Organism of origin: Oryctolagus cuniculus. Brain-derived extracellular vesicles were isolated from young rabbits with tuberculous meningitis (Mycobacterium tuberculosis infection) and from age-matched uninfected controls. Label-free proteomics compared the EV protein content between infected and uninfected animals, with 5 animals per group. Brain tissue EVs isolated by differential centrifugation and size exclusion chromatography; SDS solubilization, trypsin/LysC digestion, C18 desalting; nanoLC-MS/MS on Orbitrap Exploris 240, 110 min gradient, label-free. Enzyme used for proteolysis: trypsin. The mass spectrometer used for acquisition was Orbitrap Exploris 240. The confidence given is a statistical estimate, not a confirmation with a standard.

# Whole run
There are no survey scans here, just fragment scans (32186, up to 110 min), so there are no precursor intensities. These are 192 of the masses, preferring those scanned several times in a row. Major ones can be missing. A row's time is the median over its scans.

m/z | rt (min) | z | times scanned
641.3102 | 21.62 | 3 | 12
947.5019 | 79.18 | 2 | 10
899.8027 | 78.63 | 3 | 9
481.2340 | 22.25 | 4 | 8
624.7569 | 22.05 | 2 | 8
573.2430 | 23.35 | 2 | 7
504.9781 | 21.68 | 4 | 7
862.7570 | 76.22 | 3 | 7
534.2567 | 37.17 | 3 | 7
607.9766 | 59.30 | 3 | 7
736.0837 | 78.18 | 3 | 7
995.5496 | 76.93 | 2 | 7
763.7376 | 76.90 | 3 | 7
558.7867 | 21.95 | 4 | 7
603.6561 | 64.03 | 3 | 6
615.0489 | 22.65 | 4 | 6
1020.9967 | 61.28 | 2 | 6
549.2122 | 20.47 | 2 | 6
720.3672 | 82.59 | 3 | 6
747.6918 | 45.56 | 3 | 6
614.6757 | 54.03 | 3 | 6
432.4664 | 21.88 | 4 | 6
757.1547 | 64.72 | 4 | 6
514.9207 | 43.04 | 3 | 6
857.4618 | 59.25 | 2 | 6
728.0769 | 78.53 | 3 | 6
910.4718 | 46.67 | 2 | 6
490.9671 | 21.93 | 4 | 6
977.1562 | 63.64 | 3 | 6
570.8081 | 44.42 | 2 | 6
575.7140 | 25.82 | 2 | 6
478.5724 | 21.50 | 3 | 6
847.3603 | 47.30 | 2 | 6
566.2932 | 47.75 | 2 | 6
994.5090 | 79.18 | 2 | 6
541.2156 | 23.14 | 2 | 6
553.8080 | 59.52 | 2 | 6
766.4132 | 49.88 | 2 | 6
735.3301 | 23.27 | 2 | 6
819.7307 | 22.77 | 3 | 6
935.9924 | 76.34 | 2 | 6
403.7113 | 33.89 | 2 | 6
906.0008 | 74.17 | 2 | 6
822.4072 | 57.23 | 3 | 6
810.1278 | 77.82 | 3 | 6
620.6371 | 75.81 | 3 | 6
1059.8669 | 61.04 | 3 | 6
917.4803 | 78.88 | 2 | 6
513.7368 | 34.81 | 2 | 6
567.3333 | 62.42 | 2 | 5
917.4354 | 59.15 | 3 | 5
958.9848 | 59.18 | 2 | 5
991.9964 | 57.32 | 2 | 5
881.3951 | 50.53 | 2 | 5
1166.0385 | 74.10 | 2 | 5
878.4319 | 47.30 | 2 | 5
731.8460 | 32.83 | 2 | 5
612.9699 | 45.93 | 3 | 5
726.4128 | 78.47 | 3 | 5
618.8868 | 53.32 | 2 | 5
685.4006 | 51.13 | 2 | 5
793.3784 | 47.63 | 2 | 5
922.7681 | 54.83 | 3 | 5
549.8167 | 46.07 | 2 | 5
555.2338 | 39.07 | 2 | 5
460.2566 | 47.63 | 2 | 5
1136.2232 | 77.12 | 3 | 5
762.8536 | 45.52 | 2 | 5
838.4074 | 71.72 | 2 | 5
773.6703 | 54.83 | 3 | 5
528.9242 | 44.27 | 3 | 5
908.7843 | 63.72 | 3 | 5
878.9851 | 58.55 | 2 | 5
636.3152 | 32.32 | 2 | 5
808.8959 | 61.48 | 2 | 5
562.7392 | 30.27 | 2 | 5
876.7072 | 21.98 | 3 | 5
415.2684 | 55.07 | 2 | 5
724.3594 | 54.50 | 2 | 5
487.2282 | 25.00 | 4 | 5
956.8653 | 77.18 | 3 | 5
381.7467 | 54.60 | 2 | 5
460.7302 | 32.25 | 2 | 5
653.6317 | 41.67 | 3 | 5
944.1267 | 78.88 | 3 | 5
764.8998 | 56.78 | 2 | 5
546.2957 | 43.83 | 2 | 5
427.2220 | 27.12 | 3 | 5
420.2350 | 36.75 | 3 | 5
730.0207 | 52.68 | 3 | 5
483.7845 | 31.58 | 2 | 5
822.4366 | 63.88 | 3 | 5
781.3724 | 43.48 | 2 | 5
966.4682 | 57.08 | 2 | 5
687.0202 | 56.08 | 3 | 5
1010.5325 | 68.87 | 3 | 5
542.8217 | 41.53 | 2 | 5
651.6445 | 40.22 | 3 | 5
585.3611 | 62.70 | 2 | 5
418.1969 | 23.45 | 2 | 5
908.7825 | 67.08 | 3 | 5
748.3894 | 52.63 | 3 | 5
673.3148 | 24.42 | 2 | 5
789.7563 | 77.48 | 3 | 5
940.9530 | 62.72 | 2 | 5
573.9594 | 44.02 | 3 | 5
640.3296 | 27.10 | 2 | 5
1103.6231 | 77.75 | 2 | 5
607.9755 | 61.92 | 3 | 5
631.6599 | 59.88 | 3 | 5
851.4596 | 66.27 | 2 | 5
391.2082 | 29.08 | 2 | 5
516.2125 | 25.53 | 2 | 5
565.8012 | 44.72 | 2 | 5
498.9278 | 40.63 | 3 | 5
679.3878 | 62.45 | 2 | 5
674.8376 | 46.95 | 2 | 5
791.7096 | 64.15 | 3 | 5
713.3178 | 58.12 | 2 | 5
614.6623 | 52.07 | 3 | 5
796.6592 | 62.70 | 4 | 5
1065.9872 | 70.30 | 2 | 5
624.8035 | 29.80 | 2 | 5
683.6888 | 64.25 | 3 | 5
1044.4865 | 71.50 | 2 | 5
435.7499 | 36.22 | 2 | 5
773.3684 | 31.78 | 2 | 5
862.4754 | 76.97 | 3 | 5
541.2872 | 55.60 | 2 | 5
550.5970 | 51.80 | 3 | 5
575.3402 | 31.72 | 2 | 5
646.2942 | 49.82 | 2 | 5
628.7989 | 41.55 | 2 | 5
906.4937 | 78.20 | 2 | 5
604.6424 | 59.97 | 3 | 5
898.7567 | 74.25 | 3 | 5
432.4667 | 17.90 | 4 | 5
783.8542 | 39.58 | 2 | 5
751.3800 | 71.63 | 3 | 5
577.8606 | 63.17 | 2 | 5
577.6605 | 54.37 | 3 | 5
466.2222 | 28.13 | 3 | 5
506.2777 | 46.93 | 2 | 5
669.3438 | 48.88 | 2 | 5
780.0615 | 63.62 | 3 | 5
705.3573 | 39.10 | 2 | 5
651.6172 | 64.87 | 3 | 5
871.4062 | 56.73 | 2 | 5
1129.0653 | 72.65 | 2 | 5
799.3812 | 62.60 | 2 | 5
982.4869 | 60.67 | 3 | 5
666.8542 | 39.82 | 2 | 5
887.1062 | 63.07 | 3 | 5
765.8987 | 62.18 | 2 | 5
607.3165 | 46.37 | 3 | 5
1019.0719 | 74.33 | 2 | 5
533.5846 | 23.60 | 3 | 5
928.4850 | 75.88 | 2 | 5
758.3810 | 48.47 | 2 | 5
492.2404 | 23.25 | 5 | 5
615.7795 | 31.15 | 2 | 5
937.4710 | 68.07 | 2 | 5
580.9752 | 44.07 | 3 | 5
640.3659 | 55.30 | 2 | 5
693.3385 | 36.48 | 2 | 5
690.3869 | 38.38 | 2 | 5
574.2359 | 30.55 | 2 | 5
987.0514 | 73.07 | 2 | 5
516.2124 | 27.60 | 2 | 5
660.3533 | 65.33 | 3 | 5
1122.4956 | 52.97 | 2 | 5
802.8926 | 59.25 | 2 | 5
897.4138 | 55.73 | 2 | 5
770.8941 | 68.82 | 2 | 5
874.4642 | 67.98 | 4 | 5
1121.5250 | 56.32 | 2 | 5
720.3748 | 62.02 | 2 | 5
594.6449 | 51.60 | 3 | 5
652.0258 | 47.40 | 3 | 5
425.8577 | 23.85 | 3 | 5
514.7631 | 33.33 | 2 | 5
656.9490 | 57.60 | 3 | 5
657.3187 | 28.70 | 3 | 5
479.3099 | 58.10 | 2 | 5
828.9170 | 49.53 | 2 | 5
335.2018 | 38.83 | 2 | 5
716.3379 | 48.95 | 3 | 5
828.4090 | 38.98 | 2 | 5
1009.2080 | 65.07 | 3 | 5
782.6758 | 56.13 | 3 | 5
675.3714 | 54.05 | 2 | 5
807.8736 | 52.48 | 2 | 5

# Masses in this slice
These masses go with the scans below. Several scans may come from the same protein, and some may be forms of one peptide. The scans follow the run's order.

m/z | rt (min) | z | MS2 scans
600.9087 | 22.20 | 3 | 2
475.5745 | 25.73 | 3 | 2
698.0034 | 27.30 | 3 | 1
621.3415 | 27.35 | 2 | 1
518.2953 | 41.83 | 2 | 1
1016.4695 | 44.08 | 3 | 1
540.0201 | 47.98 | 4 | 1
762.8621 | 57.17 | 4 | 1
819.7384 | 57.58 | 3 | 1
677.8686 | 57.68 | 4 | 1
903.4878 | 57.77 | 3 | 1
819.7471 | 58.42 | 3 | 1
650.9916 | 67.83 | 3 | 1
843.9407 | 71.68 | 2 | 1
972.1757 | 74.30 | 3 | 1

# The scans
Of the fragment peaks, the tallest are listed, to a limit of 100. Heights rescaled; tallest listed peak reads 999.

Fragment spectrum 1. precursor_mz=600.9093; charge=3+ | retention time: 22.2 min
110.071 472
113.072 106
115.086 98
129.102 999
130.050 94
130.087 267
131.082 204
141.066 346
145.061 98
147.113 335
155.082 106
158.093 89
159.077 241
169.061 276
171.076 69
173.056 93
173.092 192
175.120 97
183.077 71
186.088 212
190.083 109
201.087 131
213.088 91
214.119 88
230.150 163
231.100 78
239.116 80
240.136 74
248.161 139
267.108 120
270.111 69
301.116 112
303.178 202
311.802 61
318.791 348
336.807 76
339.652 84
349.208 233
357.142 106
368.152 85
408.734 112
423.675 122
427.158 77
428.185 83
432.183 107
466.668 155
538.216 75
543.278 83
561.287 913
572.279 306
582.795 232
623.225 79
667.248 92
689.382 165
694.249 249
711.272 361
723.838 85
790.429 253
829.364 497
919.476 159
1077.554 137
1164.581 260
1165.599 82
Peptide candidates:
#1 TGTDDDTHEPC[+57.0215]PGDGAR (90%)
Annotated peaks: 175.12 is y1; 303.18 is y3; 572.28 is y6; 829.36 is y8; 159.08 is b2; 158.09 is y1-NH3; 141.07 is b2-H2O; 357.14 is b4-H2O; 131.08 is a2; 270.11 is internal PGD; 301.12 is internal GDGA; 110.07 is Imm-H

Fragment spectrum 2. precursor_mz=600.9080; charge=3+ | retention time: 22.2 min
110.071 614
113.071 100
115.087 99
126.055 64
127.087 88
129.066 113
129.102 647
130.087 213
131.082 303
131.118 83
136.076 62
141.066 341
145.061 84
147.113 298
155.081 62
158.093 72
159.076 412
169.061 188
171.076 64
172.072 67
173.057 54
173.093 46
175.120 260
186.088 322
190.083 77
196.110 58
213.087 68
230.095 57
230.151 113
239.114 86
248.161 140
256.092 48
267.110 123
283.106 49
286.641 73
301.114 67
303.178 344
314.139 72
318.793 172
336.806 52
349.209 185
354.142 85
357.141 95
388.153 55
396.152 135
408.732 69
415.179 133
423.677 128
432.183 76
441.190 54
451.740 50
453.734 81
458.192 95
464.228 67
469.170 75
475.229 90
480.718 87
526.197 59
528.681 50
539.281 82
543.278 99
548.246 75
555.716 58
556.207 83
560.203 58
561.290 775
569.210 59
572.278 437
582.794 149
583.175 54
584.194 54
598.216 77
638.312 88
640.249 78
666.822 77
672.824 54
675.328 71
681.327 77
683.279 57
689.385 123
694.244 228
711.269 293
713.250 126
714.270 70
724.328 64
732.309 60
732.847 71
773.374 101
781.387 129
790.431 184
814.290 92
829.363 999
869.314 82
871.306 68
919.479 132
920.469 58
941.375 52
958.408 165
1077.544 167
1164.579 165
The same precursor as scan 1 and at about the same time. Recurring here: that scan's b2, y1, y3, y6 and y8.
Peptide candidates:
#1 TGTDDDTHEPC[+57.0215]PGDGAR (99%)
Annotated peaks: 175.12 is y1; 303.18 is y3; 475.23 is y5; 572.28 is y6; 286.64 is y6++; 732.31 is y7; 829.36 is y8; 415.18 is y8++; 958.41 is y9; 159.08 is b2; 158.09 is y1-NH3; 458.19 is y5-NH3; 941.38 is y9-NH3; 141.07 is b2-H2O; 357.14 is b4-H2O; 526.20 is b10-H2O++; 131.08 is a2; 301.11 is internal GDGA; 354.14 is internal DTH; 469.17 is internal DDTH; 110.07 is Imm-H

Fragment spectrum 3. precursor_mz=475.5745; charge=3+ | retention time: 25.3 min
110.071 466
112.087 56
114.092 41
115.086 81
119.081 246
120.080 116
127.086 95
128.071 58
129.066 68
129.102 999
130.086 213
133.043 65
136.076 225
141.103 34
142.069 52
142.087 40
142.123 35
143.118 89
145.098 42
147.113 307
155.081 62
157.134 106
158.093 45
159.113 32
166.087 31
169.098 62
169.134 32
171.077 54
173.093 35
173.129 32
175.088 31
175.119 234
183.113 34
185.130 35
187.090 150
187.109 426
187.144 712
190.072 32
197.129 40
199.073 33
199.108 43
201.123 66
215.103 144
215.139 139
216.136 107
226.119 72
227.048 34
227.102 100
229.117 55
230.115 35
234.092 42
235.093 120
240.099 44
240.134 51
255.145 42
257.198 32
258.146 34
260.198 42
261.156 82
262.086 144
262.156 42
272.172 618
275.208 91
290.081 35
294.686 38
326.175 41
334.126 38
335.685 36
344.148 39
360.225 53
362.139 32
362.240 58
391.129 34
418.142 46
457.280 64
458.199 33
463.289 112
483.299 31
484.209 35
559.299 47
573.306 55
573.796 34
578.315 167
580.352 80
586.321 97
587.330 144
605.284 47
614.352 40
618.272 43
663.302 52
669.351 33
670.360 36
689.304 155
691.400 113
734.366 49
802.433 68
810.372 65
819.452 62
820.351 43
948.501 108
Peptide candidates:
#1 TLTC[+57.0215]EQIDTSKK selected as M+1 (99%)
Annotated peaks: 147.11 is y1; 275.21 is y2; 362.24 is y3; 463.29 is y4; 578.32 is y5; 691.40 is y6; 819.45 is y7; 948.50 is y8; 215.14 is b2; 129.10 is y1-H2O; 130.09 is y1-NH3; 257.20 is y2-H2O; 802.43 is y7-NH3; 197.13 is b2-H2O; 187.14 is a2; 391.13 is internal TC[+57.0215]E; 418.14 is internal C[+57.0215]EQ; 133.04 is Imm-C(cam)

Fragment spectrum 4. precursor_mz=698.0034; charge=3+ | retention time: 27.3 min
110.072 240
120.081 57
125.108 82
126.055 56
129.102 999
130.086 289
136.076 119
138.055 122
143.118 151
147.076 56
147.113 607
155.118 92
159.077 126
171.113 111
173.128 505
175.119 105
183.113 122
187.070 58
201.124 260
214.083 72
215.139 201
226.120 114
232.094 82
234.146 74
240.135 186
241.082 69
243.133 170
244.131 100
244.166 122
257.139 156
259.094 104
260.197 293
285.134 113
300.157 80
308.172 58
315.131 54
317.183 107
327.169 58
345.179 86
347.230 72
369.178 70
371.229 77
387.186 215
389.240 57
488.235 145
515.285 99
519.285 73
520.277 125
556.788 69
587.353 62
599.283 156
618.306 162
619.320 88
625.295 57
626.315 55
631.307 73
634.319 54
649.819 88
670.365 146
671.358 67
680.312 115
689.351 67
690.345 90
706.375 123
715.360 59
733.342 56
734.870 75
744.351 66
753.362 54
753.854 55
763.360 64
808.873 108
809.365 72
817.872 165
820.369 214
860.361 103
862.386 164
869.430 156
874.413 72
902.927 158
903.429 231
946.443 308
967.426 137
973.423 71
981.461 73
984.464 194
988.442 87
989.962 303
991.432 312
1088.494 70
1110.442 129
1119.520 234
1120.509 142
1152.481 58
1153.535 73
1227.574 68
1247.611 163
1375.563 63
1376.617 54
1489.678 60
Peptide candidates:
#1 LSSGIEEEKKEEDNDEIK (99%)
Annotated peaks: 147.11 is y1; 260.20 is y2; 389.24 is y3; 618.31 is y5; 733.34 is y6; 862.39 is y7; 991.43 is y8; 1119.52 is y9; 1247.61 is y10; 753.36 is y12++; 817.87 is y13++; 874.41 is y14++; 902.93 is y15++; 946.44 is y16++; 989.96 is y17++; 201.12 is b2; 345.18 is b4; 129.10 is y1-H2O; 130.09 is y1-NH3; 371.23 is y3-H2O; 973.42 is y8-H2O; 680.31 is y11-NH3++; 744.35 is y12-H2O++; 808.87 is y13-H2O++; 809.37 is y13-NH3++; 981.46 is y17-NH3++; 183.11 is b2-H2O; 327.17 is b4-H2O; 173.13 is a2; 317.18 is a4; 214.08 is internal SSG-H2O; 232.09 is internal SSG; 300.16 is internal GIE; 369.18 is internal EEK-H2O; 387.19 is internal EEK; 515.29 is internal EEKK; 903.43 is y15++ isotope

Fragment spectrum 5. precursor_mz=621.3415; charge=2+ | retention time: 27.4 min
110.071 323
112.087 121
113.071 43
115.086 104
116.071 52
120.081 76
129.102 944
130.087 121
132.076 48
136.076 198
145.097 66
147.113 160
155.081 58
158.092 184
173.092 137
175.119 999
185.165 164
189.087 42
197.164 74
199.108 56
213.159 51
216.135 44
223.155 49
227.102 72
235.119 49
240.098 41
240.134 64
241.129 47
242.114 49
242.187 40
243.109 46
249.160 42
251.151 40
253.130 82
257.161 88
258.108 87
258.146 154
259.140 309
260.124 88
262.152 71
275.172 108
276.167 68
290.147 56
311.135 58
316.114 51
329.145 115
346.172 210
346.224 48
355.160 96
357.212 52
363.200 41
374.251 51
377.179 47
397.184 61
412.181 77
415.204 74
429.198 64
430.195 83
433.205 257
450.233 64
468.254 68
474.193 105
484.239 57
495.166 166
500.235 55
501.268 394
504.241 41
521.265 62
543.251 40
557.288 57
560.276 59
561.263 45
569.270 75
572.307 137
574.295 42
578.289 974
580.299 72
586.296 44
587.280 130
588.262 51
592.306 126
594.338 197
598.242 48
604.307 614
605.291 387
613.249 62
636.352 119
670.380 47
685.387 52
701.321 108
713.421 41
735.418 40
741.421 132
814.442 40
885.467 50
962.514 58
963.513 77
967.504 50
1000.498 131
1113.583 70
Peptide candidates:
#1 KLDAEIAPEQK (99%)
Annotated peaks: 147.11 is y1; 275.17 is y2; 501.27 is y4; 572.31 is y5; 685.39 is y6; 814.44 is y7; 885.47 is y8; 1000.50 is y9; 1113.58 is y10; 242.19 is b2; 357.21 is b3; 557.29 is b5; 670.38 is b6; 741.42 is b7; 967.50 is b9; 129.10 is y1-H2O; 130.09 is y1-NH3; 257.16 is y2-H2O; 258.15 is y2-NH3; 484.24 is y4-NH3; 713.42 is a7

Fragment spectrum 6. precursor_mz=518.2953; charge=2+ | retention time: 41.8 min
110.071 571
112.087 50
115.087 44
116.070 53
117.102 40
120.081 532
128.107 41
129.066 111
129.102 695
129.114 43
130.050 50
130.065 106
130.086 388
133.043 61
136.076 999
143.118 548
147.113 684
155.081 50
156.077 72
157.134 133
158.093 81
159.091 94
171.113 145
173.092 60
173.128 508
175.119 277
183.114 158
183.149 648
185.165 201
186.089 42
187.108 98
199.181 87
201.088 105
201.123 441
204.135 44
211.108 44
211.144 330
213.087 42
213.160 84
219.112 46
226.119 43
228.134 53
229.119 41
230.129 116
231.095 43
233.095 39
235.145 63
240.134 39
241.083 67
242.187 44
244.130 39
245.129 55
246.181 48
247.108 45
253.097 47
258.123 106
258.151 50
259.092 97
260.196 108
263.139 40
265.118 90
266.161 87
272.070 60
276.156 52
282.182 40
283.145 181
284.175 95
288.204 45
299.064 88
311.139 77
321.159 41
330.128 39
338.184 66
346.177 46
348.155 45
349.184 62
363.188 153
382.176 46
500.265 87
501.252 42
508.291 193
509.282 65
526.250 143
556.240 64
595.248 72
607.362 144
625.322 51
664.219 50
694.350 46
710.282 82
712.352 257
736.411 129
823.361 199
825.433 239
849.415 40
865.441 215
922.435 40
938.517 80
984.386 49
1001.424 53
Peptide candidates: no confident match

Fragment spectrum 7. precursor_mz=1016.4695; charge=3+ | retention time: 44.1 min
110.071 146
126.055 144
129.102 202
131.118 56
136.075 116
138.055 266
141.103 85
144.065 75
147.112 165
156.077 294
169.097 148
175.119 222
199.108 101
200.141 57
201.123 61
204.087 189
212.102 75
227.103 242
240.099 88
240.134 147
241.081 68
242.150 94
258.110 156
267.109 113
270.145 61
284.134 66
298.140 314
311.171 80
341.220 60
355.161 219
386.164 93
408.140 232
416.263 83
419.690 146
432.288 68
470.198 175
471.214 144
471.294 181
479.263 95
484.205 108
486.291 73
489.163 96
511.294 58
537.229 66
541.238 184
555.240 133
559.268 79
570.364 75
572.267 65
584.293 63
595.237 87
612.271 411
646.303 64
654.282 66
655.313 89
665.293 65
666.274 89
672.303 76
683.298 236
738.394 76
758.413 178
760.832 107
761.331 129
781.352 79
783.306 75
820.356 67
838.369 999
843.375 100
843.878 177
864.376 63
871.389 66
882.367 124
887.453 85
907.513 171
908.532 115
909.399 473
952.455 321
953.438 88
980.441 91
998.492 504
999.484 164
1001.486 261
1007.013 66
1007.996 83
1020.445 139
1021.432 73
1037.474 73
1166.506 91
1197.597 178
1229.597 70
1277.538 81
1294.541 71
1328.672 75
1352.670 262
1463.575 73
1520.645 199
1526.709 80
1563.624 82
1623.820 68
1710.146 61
Peptide candidates:
#1 LQSLSVQGASEEPAEPEQEQAPEAAGEQH selected as M+1 (90%)
Annotated peaks: 156.08 is y1; 284.13 is y2; 470.20 is y4; 541.24 is y5; 612.27 is y6; 838.37 is y8; 419.69 is y8++; 909.40 is y9; 1037.47 is y10; 1166.51 is y11; 1294.54 is y12; 1520.65 is y14; 760.83 is y14++; 242.15 is b2; 1229.60 is b12; 1526.71 is b15; 267.11 is y2-NH3; 595.24 is y6-NH3; 820.36 is y8-H2O; 1020.45 is y10-NH3; 1277.54 is y12-NH3; 311.17 is b3-H2O; 511.29 is b5-H2O; 240.10 is internal AGE-H2O; 258.11 is internal AGE; 298.14 is internal EPA; 355.16 is internal PEQ; 386.16 is internal QEQ; 484.21 is internal EPEQ; 555.24 is internal PEAAGE; 683.30 is internal PEQEQA; 110.07 is Imm-H; 761.33 is y14++ isotope

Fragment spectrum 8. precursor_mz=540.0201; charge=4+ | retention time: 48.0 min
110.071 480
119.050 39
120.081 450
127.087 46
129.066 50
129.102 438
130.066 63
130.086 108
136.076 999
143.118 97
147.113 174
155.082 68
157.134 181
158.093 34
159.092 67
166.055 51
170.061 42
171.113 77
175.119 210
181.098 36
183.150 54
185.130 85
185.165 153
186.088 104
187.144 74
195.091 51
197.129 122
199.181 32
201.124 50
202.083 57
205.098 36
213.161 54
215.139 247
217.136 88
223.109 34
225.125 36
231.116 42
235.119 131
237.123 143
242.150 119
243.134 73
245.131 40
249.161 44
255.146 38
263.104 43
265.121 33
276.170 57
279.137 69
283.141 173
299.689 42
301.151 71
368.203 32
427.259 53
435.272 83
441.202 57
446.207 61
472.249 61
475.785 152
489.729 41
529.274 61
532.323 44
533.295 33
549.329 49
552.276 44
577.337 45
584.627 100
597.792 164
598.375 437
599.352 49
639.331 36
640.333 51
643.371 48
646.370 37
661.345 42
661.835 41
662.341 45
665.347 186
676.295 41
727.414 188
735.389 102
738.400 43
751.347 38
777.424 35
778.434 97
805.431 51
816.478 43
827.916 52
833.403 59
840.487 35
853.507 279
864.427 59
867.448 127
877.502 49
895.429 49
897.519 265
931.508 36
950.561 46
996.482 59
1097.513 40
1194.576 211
Peptide candidates:
#1 ELYPGQFKPTTC[+57.0215]HYFIR (99%)
Annotated peaks: 175.12 is y1; 435.27 is y3; 735.39 is y5; 368.20 is y5++; 895.43 is y6; 996.48 is y7; 1097.51 is y8; 1194.58 is y9; 597.79 is y9++; 661.84 is y10++; 827.92 is y13++; 552.28 is y13+++; 584.63 is y14+++; 243.13 is b2; 158.09 is y1-NH3; 489.73 is y7-H2O++; 867.45 is y14-H2O++; 225.13 is b2-H2O; 215.14 is a2; 283.14 is internal PGQ; 446.21 is internal YPGQ; 110.07 is Imm-H; 120.08 is Imm-F; 136.08 is Imm-Y; 662.34 is y10++ isotope

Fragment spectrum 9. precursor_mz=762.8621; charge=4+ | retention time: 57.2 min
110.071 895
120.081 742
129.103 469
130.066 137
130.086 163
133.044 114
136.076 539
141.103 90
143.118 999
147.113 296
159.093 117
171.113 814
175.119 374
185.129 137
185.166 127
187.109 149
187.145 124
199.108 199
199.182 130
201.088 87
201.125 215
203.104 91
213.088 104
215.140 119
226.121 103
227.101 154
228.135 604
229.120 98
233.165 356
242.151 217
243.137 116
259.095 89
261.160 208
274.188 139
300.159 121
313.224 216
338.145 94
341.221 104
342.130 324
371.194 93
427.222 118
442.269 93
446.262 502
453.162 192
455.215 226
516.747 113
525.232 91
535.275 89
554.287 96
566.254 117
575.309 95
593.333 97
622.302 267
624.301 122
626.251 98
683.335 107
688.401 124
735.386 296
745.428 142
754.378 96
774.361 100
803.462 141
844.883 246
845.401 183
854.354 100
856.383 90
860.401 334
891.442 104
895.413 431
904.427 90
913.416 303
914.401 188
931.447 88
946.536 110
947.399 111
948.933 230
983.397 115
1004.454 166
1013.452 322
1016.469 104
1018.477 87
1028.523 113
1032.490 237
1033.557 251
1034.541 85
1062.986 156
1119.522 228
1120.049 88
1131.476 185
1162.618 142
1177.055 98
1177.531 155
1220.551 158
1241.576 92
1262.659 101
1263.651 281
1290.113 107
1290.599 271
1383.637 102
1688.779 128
Peptide candidates:
#1 VAGLEPEDLVEAHGTFYTSHC[+57.0215]ISSLC[+57.0215]R (99%)
Annotated peaks: 175.12 is y1; 535.28 is y4; 622.30 is y5; 735.39 is y6; 895.41 is y7; 1032.49 is y8; 516.75 is y8++; 1119.52 is y9; 1220.55 is y10; 1383.64 is y11; 1688.78 is y14; 844.88 is y14++; 913.42 is y15++; 948.93 is y16++; 1013.45 is y17++; 1062.99 is y18++; 1177.06 is y20++; 1241.58 is y21++; 1290.11 is y22++; 860.40 is y22+++; 171.11 is b2; 228.14 is b3; 341.22 is b4; 904.43 is y15-H2O++; 1004.45 is y17-H2O++; 143.12 is a2; 313.22 is a4; 201.09 is internal EA; 201.13 is internal IS; 215.14 is internal LE-CO; 229.12 is internal DL; 242.15 is internal AGL; 243.14 is internal LE; 300.16 is internal GLE; 342.13 is internal PED; 371.19 is internal AGLE; 455.22 is internal PEDL; 554.29 is internal PEDLV; 110.07 is Imm-H; 120.08 is Imm-F; 133.04 is Imm-C(cam); 136.08 is Imm-Y

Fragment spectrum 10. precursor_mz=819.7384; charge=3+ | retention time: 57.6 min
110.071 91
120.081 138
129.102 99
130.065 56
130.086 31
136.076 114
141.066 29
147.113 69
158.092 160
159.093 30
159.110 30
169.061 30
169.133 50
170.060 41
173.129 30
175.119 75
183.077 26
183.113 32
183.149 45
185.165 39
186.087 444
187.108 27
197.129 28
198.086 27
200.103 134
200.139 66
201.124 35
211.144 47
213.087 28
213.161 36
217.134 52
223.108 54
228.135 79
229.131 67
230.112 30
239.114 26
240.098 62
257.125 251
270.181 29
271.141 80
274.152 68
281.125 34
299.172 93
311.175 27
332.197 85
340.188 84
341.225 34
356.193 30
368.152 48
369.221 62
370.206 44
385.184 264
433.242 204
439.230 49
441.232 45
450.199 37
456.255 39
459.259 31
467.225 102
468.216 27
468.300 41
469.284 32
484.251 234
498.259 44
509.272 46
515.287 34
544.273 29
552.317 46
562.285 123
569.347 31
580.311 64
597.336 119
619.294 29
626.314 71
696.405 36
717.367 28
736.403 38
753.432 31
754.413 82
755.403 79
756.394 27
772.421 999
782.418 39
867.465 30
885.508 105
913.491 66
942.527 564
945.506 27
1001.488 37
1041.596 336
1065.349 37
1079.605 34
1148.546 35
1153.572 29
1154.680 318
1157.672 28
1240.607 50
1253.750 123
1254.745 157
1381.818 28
Peptide candidates:
#1 ESPFSTSASPLLSGTQHFDVPPR (90%)
Annotated peaks: 175.12 is y1; 369.22 is y3; 468.30 is y4; 498.26 is y8++; 1153.57 is y10; 1240.61 is y11; 782.42 is y14++; 158.09 is y1-NH3; 110.07 is Imm-H; 120.08 is Imm-F

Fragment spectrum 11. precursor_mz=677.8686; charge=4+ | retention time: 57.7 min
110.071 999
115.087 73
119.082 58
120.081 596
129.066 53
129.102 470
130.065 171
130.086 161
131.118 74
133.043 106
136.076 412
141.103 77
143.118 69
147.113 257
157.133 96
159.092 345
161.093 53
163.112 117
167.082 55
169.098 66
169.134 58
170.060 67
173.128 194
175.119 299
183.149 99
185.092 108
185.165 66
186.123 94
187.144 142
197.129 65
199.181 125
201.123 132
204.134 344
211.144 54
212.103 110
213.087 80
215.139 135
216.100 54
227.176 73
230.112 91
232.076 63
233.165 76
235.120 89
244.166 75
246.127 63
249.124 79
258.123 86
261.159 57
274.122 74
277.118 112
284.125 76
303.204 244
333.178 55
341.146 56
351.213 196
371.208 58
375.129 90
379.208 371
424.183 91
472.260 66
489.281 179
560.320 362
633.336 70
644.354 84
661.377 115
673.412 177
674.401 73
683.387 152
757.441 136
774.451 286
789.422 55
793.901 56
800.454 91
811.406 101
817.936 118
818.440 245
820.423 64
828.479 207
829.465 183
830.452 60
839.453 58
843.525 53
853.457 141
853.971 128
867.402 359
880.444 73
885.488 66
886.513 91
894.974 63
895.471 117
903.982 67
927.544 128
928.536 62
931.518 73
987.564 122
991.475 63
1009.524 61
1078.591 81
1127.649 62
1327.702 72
Peptide candidates:
#1 AAVHPPALAVLSHTPDGATQTIAWVGK (99%)
Annotated peaks: 147.11 is y1; 204.13 is y2; 303.20 is y3; 489.28 is y4; 560.32 is y5; 673.41 is y6; 774.45 is y7; 379.21 is b4; 644.35 is b7; 757.44 is b8; 828.48 is b9; 927.54 is b10; 1127.65 is b12; 683.39 is b14++; 789.42 is b16++; 817.94 is b17++; 853.46 is b18++; 903.98 is b19++; 129.10 is y1-H2O; 130.09 is y1-NH3; 186.12 is y2-H2O; 472.26 is y4-NH3; 885.49 is y8-NH3; 894.97 is b19-H2O++; 1009.52 is b21-H2O++; 115.09 is a2; 351.21 is a4; 212.10 is internal GAT-H2O; 230.11 is internal GAT; 341.15 is internal PDGA; 371.21 is internal IAW; 110.07 is Imm-H; 159.09 is Imm-W; 895.47 is b19-H2O++ isotope

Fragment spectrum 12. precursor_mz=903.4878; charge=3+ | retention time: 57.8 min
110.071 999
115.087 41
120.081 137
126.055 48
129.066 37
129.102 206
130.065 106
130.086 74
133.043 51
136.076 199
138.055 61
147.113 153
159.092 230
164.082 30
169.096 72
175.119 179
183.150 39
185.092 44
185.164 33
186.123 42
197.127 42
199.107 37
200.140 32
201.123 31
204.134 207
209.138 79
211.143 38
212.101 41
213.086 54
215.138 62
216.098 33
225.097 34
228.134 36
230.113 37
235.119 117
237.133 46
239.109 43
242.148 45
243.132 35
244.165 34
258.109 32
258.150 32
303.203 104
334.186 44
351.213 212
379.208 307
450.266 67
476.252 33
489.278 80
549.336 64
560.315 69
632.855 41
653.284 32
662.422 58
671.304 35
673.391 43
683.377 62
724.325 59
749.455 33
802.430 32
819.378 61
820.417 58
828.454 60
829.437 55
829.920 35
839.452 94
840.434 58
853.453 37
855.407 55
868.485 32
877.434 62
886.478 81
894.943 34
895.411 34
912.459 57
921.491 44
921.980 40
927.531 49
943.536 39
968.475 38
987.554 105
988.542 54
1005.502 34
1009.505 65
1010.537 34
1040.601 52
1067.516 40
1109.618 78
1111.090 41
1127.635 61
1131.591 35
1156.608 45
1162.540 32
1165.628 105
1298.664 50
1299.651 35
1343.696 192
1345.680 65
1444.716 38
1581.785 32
Same neutral mass as scan 11, at another charge and at about the same time. Shared peaks include that scan's b12, b14++, b18++, y1, y2, y3, y4 and y5.
Peptide candidates:
#1 AAVHPPALAVLSHTPDGATQTIAWVGK (99%)
Annotated peaks: 147.11 is y1; 204.13 is y2; 303.20 is y3; 489.28 is y4; 560.32 is y5; 673.39 is y6; 1131.59 is y11; 1343.70 is y13; 1444.72 is y14; 1581.79 is y15; 1165.63 is y23++; 242.15 is b3; 379.21 is b4; 476.25 is b5; 828.45 is b9; 927.53 is b10; 1040.60 is b11; 1127.64 is b12; 632.86 is b13++; 683.38 is b14++; 853.45 is b18++; 129.10 is y1-H2O; 130.09 is y1-NH3; 186.12 is y2-H2O; 1156.61 is y23-H2O++; 1109.62 is b12-H2O; 1009.51 is b21-H2O++; 115.09 is a2; 351.21 is a4; 129.07 is internal GA; 169.10 is internal PA; 185.09 is internal PD-CO; 197.13 is internal TI-H2O; 199.11 is internal TP; 201.12 is internal LS; 209.14 is internal VH-CO; 212.10 is internal TQ-H2O; 213.09 is internal PD; 215.14 is internal TI; 225.10 is internal SH; 230.11 is internal TQ; 235.12 is internal HP; 237.13 is internal VH; 334.19 is internal VHP; 450.27 is internal PPALA; 549.34 is internal PPALAV; 110.07 is Imm-H; 159.09 is Imm-W

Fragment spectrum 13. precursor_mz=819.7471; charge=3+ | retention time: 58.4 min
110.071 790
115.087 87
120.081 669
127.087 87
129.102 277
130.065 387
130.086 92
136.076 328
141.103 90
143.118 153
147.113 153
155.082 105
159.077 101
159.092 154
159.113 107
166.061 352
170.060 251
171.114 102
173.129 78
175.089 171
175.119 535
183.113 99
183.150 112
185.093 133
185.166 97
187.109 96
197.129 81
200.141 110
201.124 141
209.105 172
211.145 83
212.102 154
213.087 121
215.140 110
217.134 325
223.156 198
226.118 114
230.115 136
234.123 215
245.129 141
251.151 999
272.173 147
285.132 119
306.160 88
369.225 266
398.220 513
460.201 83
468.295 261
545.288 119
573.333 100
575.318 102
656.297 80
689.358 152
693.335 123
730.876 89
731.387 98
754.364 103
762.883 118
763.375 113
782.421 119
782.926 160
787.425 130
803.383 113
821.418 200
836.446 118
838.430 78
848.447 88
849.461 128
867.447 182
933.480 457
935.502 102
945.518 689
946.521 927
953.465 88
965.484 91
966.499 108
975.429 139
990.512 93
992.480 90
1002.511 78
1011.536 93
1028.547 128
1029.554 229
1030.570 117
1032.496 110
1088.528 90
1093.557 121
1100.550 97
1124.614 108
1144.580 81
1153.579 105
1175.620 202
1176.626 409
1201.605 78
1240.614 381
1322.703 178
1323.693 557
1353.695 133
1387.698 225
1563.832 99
Same precursor as scan 10. Recurring here: that scan's y1, y3, y4, y10, y11 and y14++.
Peptide candidates:
#1 ESPFSTSASPLLSGTQHFDVPPR (90%)
Annotated peaks: 175.12 is y1; 272.17 is y2; 369.23 is y3; 468.30 is y4; 867.45 is y7; 1153.58 is y10; 1240.61 is y11; 1353.70 is y12; 1563.83 is y14; 782.42 is y14++; 110.07 is Imm-H; 120.08 is Imm-F; 782.93 is y14++ isotope

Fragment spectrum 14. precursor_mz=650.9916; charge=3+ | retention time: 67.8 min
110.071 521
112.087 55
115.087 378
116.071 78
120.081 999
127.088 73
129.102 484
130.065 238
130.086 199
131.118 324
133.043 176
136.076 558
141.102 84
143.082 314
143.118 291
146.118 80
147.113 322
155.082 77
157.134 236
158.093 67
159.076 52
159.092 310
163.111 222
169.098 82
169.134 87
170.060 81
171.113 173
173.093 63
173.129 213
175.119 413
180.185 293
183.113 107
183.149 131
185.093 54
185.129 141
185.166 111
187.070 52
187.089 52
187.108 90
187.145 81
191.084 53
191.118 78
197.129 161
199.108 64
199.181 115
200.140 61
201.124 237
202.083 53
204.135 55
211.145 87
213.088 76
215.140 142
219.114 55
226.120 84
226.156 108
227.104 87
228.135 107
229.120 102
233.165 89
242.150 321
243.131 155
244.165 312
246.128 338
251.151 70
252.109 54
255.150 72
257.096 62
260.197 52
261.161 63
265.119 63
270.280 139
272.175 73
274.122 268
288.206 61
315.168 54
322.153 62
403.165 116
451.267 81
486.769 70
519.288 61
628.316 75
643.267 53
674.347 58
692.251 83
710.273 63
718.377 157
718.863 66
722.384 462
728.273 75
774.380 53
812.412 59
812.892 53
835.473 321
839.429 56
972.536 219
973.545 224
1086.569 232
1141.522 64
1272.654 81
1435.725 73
Peptide candidates:
#1 IC[+57.0215]LEYWNHLAAELYR (99%)
Annotated peaks: 175.12 is y1; 451.27 is y3; 722.38 is y6; 835.47 is y7; 972.54 is y8; 486.77 is y8++; 1086.57 is y9; 1272.65 is y10; 1435.73 is y11; 839.43 is y13++; 274.12 is b2; 158.09 is y1-NH3; 628.32 is y10-NH3++; 774.38 is y12-NH3++; 246.13 is a2; 403.17 is internal C[+57.0215]LE; 110.07 is Imm-H; 112.09 is Imm-R-NH3; 133.04 is Imm-C(cam); 136.08 is Imm-Y; 159.09 is Imm-W; 973.55 is y8 isotope

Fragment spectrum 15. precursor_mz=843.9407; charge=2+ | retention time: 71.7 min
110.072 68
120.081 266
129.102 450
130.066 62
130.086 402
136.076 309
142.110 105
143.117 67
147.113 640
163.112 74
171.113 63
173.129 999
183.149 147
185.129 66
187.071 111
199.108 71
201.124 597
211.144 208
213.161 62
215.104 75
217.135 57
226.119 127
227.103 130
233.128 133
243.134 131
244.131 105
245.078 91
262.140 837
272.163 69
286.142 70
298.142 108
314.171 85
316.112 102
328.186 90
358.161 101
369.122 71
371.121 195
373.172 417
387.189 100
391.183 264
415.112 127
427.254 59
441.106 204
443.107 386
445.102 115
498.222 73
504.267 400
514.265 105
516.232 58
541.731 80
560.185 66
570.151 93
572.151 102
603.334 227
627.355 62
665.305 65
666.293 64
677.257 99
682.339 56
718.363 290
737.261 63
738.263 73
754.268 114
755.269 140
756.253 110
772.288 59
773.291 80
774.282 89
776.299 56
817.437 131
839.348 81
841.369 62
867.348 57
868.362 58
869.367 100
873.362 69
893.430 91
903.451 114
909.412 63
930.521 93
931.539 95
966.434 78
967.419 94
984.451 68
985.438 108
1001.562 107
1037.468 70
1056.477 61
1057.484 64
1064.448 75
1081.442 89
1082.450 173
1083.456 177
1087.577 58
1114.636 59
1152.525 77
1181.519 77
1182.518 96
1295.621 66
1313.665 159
Peptide candidates:
#1 LPYPEAIFEIGYFK (99%)
Annotated peaks: 147.11 is y1; 514.27 is y4; 627.36 is y5; 903.45 is y7; 1087.58 is y9; 1313.67 is y11; 211.14 is b2; 129.10 is y1-H2O; 130.09 is y1-NH3; 183.15 is a2; 120.08 is Imm-F; 136.08 is Imm-Y

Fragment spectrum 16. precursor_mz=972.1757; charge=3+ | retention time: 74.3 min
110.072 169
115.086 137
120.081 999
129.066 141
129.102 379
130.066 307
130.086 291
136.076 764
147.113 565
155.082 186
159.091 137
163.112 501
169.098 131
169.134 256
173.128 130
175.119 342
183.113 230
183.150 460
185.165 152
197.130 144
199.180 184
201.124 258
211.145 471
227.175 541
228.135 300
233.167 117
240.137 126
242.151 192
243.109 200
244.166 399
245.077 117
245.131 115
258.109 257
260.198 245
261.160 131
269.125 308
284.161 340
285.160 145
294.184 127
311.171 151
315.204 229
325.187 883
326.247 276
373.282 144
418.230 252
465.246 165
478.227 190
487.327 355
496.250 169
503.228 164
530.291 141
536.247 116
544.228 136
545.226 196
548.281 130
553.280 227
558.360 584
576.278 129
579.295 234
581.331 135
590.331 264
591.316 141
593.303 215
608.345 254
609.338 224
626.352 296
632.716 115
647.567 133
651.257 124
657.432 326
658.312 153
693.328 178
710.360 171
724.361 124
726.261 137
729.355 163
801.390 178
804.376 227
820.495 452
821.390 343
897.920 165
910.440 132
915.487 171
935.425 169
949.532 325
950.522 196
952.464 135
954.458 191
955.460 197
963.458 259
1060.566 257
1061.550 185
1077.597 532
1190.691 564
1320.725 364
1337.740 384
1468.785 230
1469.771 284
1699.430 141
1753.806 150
Peptide candidates:
#1 ISTPLNPGNPVNNQMFIQEYVANLLK (99%)
Annotated peaks: 147.11 is y1; 260.20 is y2; 373.28 is y3; 487.33 is y4; 244.17 is y4++; 558.36 is y5; 657.43 is y6; 820.50 is y7; 949.53 is y8; 1077.60 is y9; 1190.69 is y10; 1337.74 is y11; 1468.79 is y12; 201.12 is b2; 626.35 is b6; 129.10 is y1-H2O; 130.09 is y1-NH3; 1060.57 is y9-NH3; 530.29 is y9-H2O++; 1320.73 is y11-NH3; 183.11 is b2-H2O; 284.16 is b3-H2O; 608.35 is b6-H2O; 173.13 is a2; 269.13 is internal NPG; 311.17 is internal NPV; 325.19 is internal PLN; 465.25 is internal PGNPV; 593.30 is internal PLNPGN; 120.08 is Imm-F; 136.08 is Imm-Y

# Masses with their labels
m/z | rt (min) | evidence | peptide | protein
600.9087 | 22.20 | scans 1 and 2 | TGTDDDTHEPC[+57.0215]PGDGAR | RNMT
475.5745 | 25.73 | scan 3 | TLTC[+57.0215]EQIDTSKK selected as M+1 | RNMT
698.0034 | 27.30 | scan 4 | LSSGIEEEKKEEDNDEIK | CHORDC1
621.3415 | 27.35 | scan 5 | KLDAEIAPEQK | RNMT
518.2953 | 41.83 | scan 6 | no label | -
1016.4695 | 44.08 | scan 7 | LQSLSVQGASEEPAEPEQEQAPEAAGEQH selected as M+1 | RANBP1
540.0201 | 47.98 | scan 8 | ELYPGQFKPTTC[+57.0215]HYFIR | SIRT2
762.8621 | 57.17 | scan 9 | VAGLEPEDLVEAHGTFYTSHC[+57.0215]ISSLC[+57.0215]R | SIRT2
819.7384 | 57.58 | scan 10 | ESPFSTSASPLLSGTQHFDVPPR | XPO1
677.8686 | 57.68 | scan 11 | AAVHPPALAVLSHTPDGATQTIAWVGK | NPEPL1
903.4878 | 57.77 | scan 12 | AAVHPPALAVLSHTPDGATQTIAWVGK | NPEPL1
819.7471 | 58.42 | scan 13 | ESPFSTSASPLLSGTQHFDVPPR | XPO1
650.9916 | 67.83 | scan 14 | IC[+57.0215]LEYWNHLAAELYR | XPO1
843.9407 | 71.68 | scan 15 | LPYPEAIFEIGYFK | SIRT2
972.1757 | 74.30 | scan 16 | ISTPLNPGNPVNNQMFIQEYVANLLK | XPO1

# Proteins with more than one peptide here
- Scans 1, 2, 3 and 5: 3 peptides of mRNA cap guanine-N(7) methyltransferase (RNMT, G1SPB2). These scans cover residues 47-58, 83-93 and 107-123 of its 475 residues.
- Scans 8, 9 and 15: 3 peptides of NAD-dependent protein deacetylase sirtuin-2 (SIRT2, A0A5F9D178). These scans cover residues 191-204, 216-232 and 254-280 of its 509 residues.
- Scans 10, 13, 14 and 16: 3 peptides of Exportin-1 (XPO1, A0A5F9C561). These scans cover residues 378-415 and 968-993 of its 1081 residues.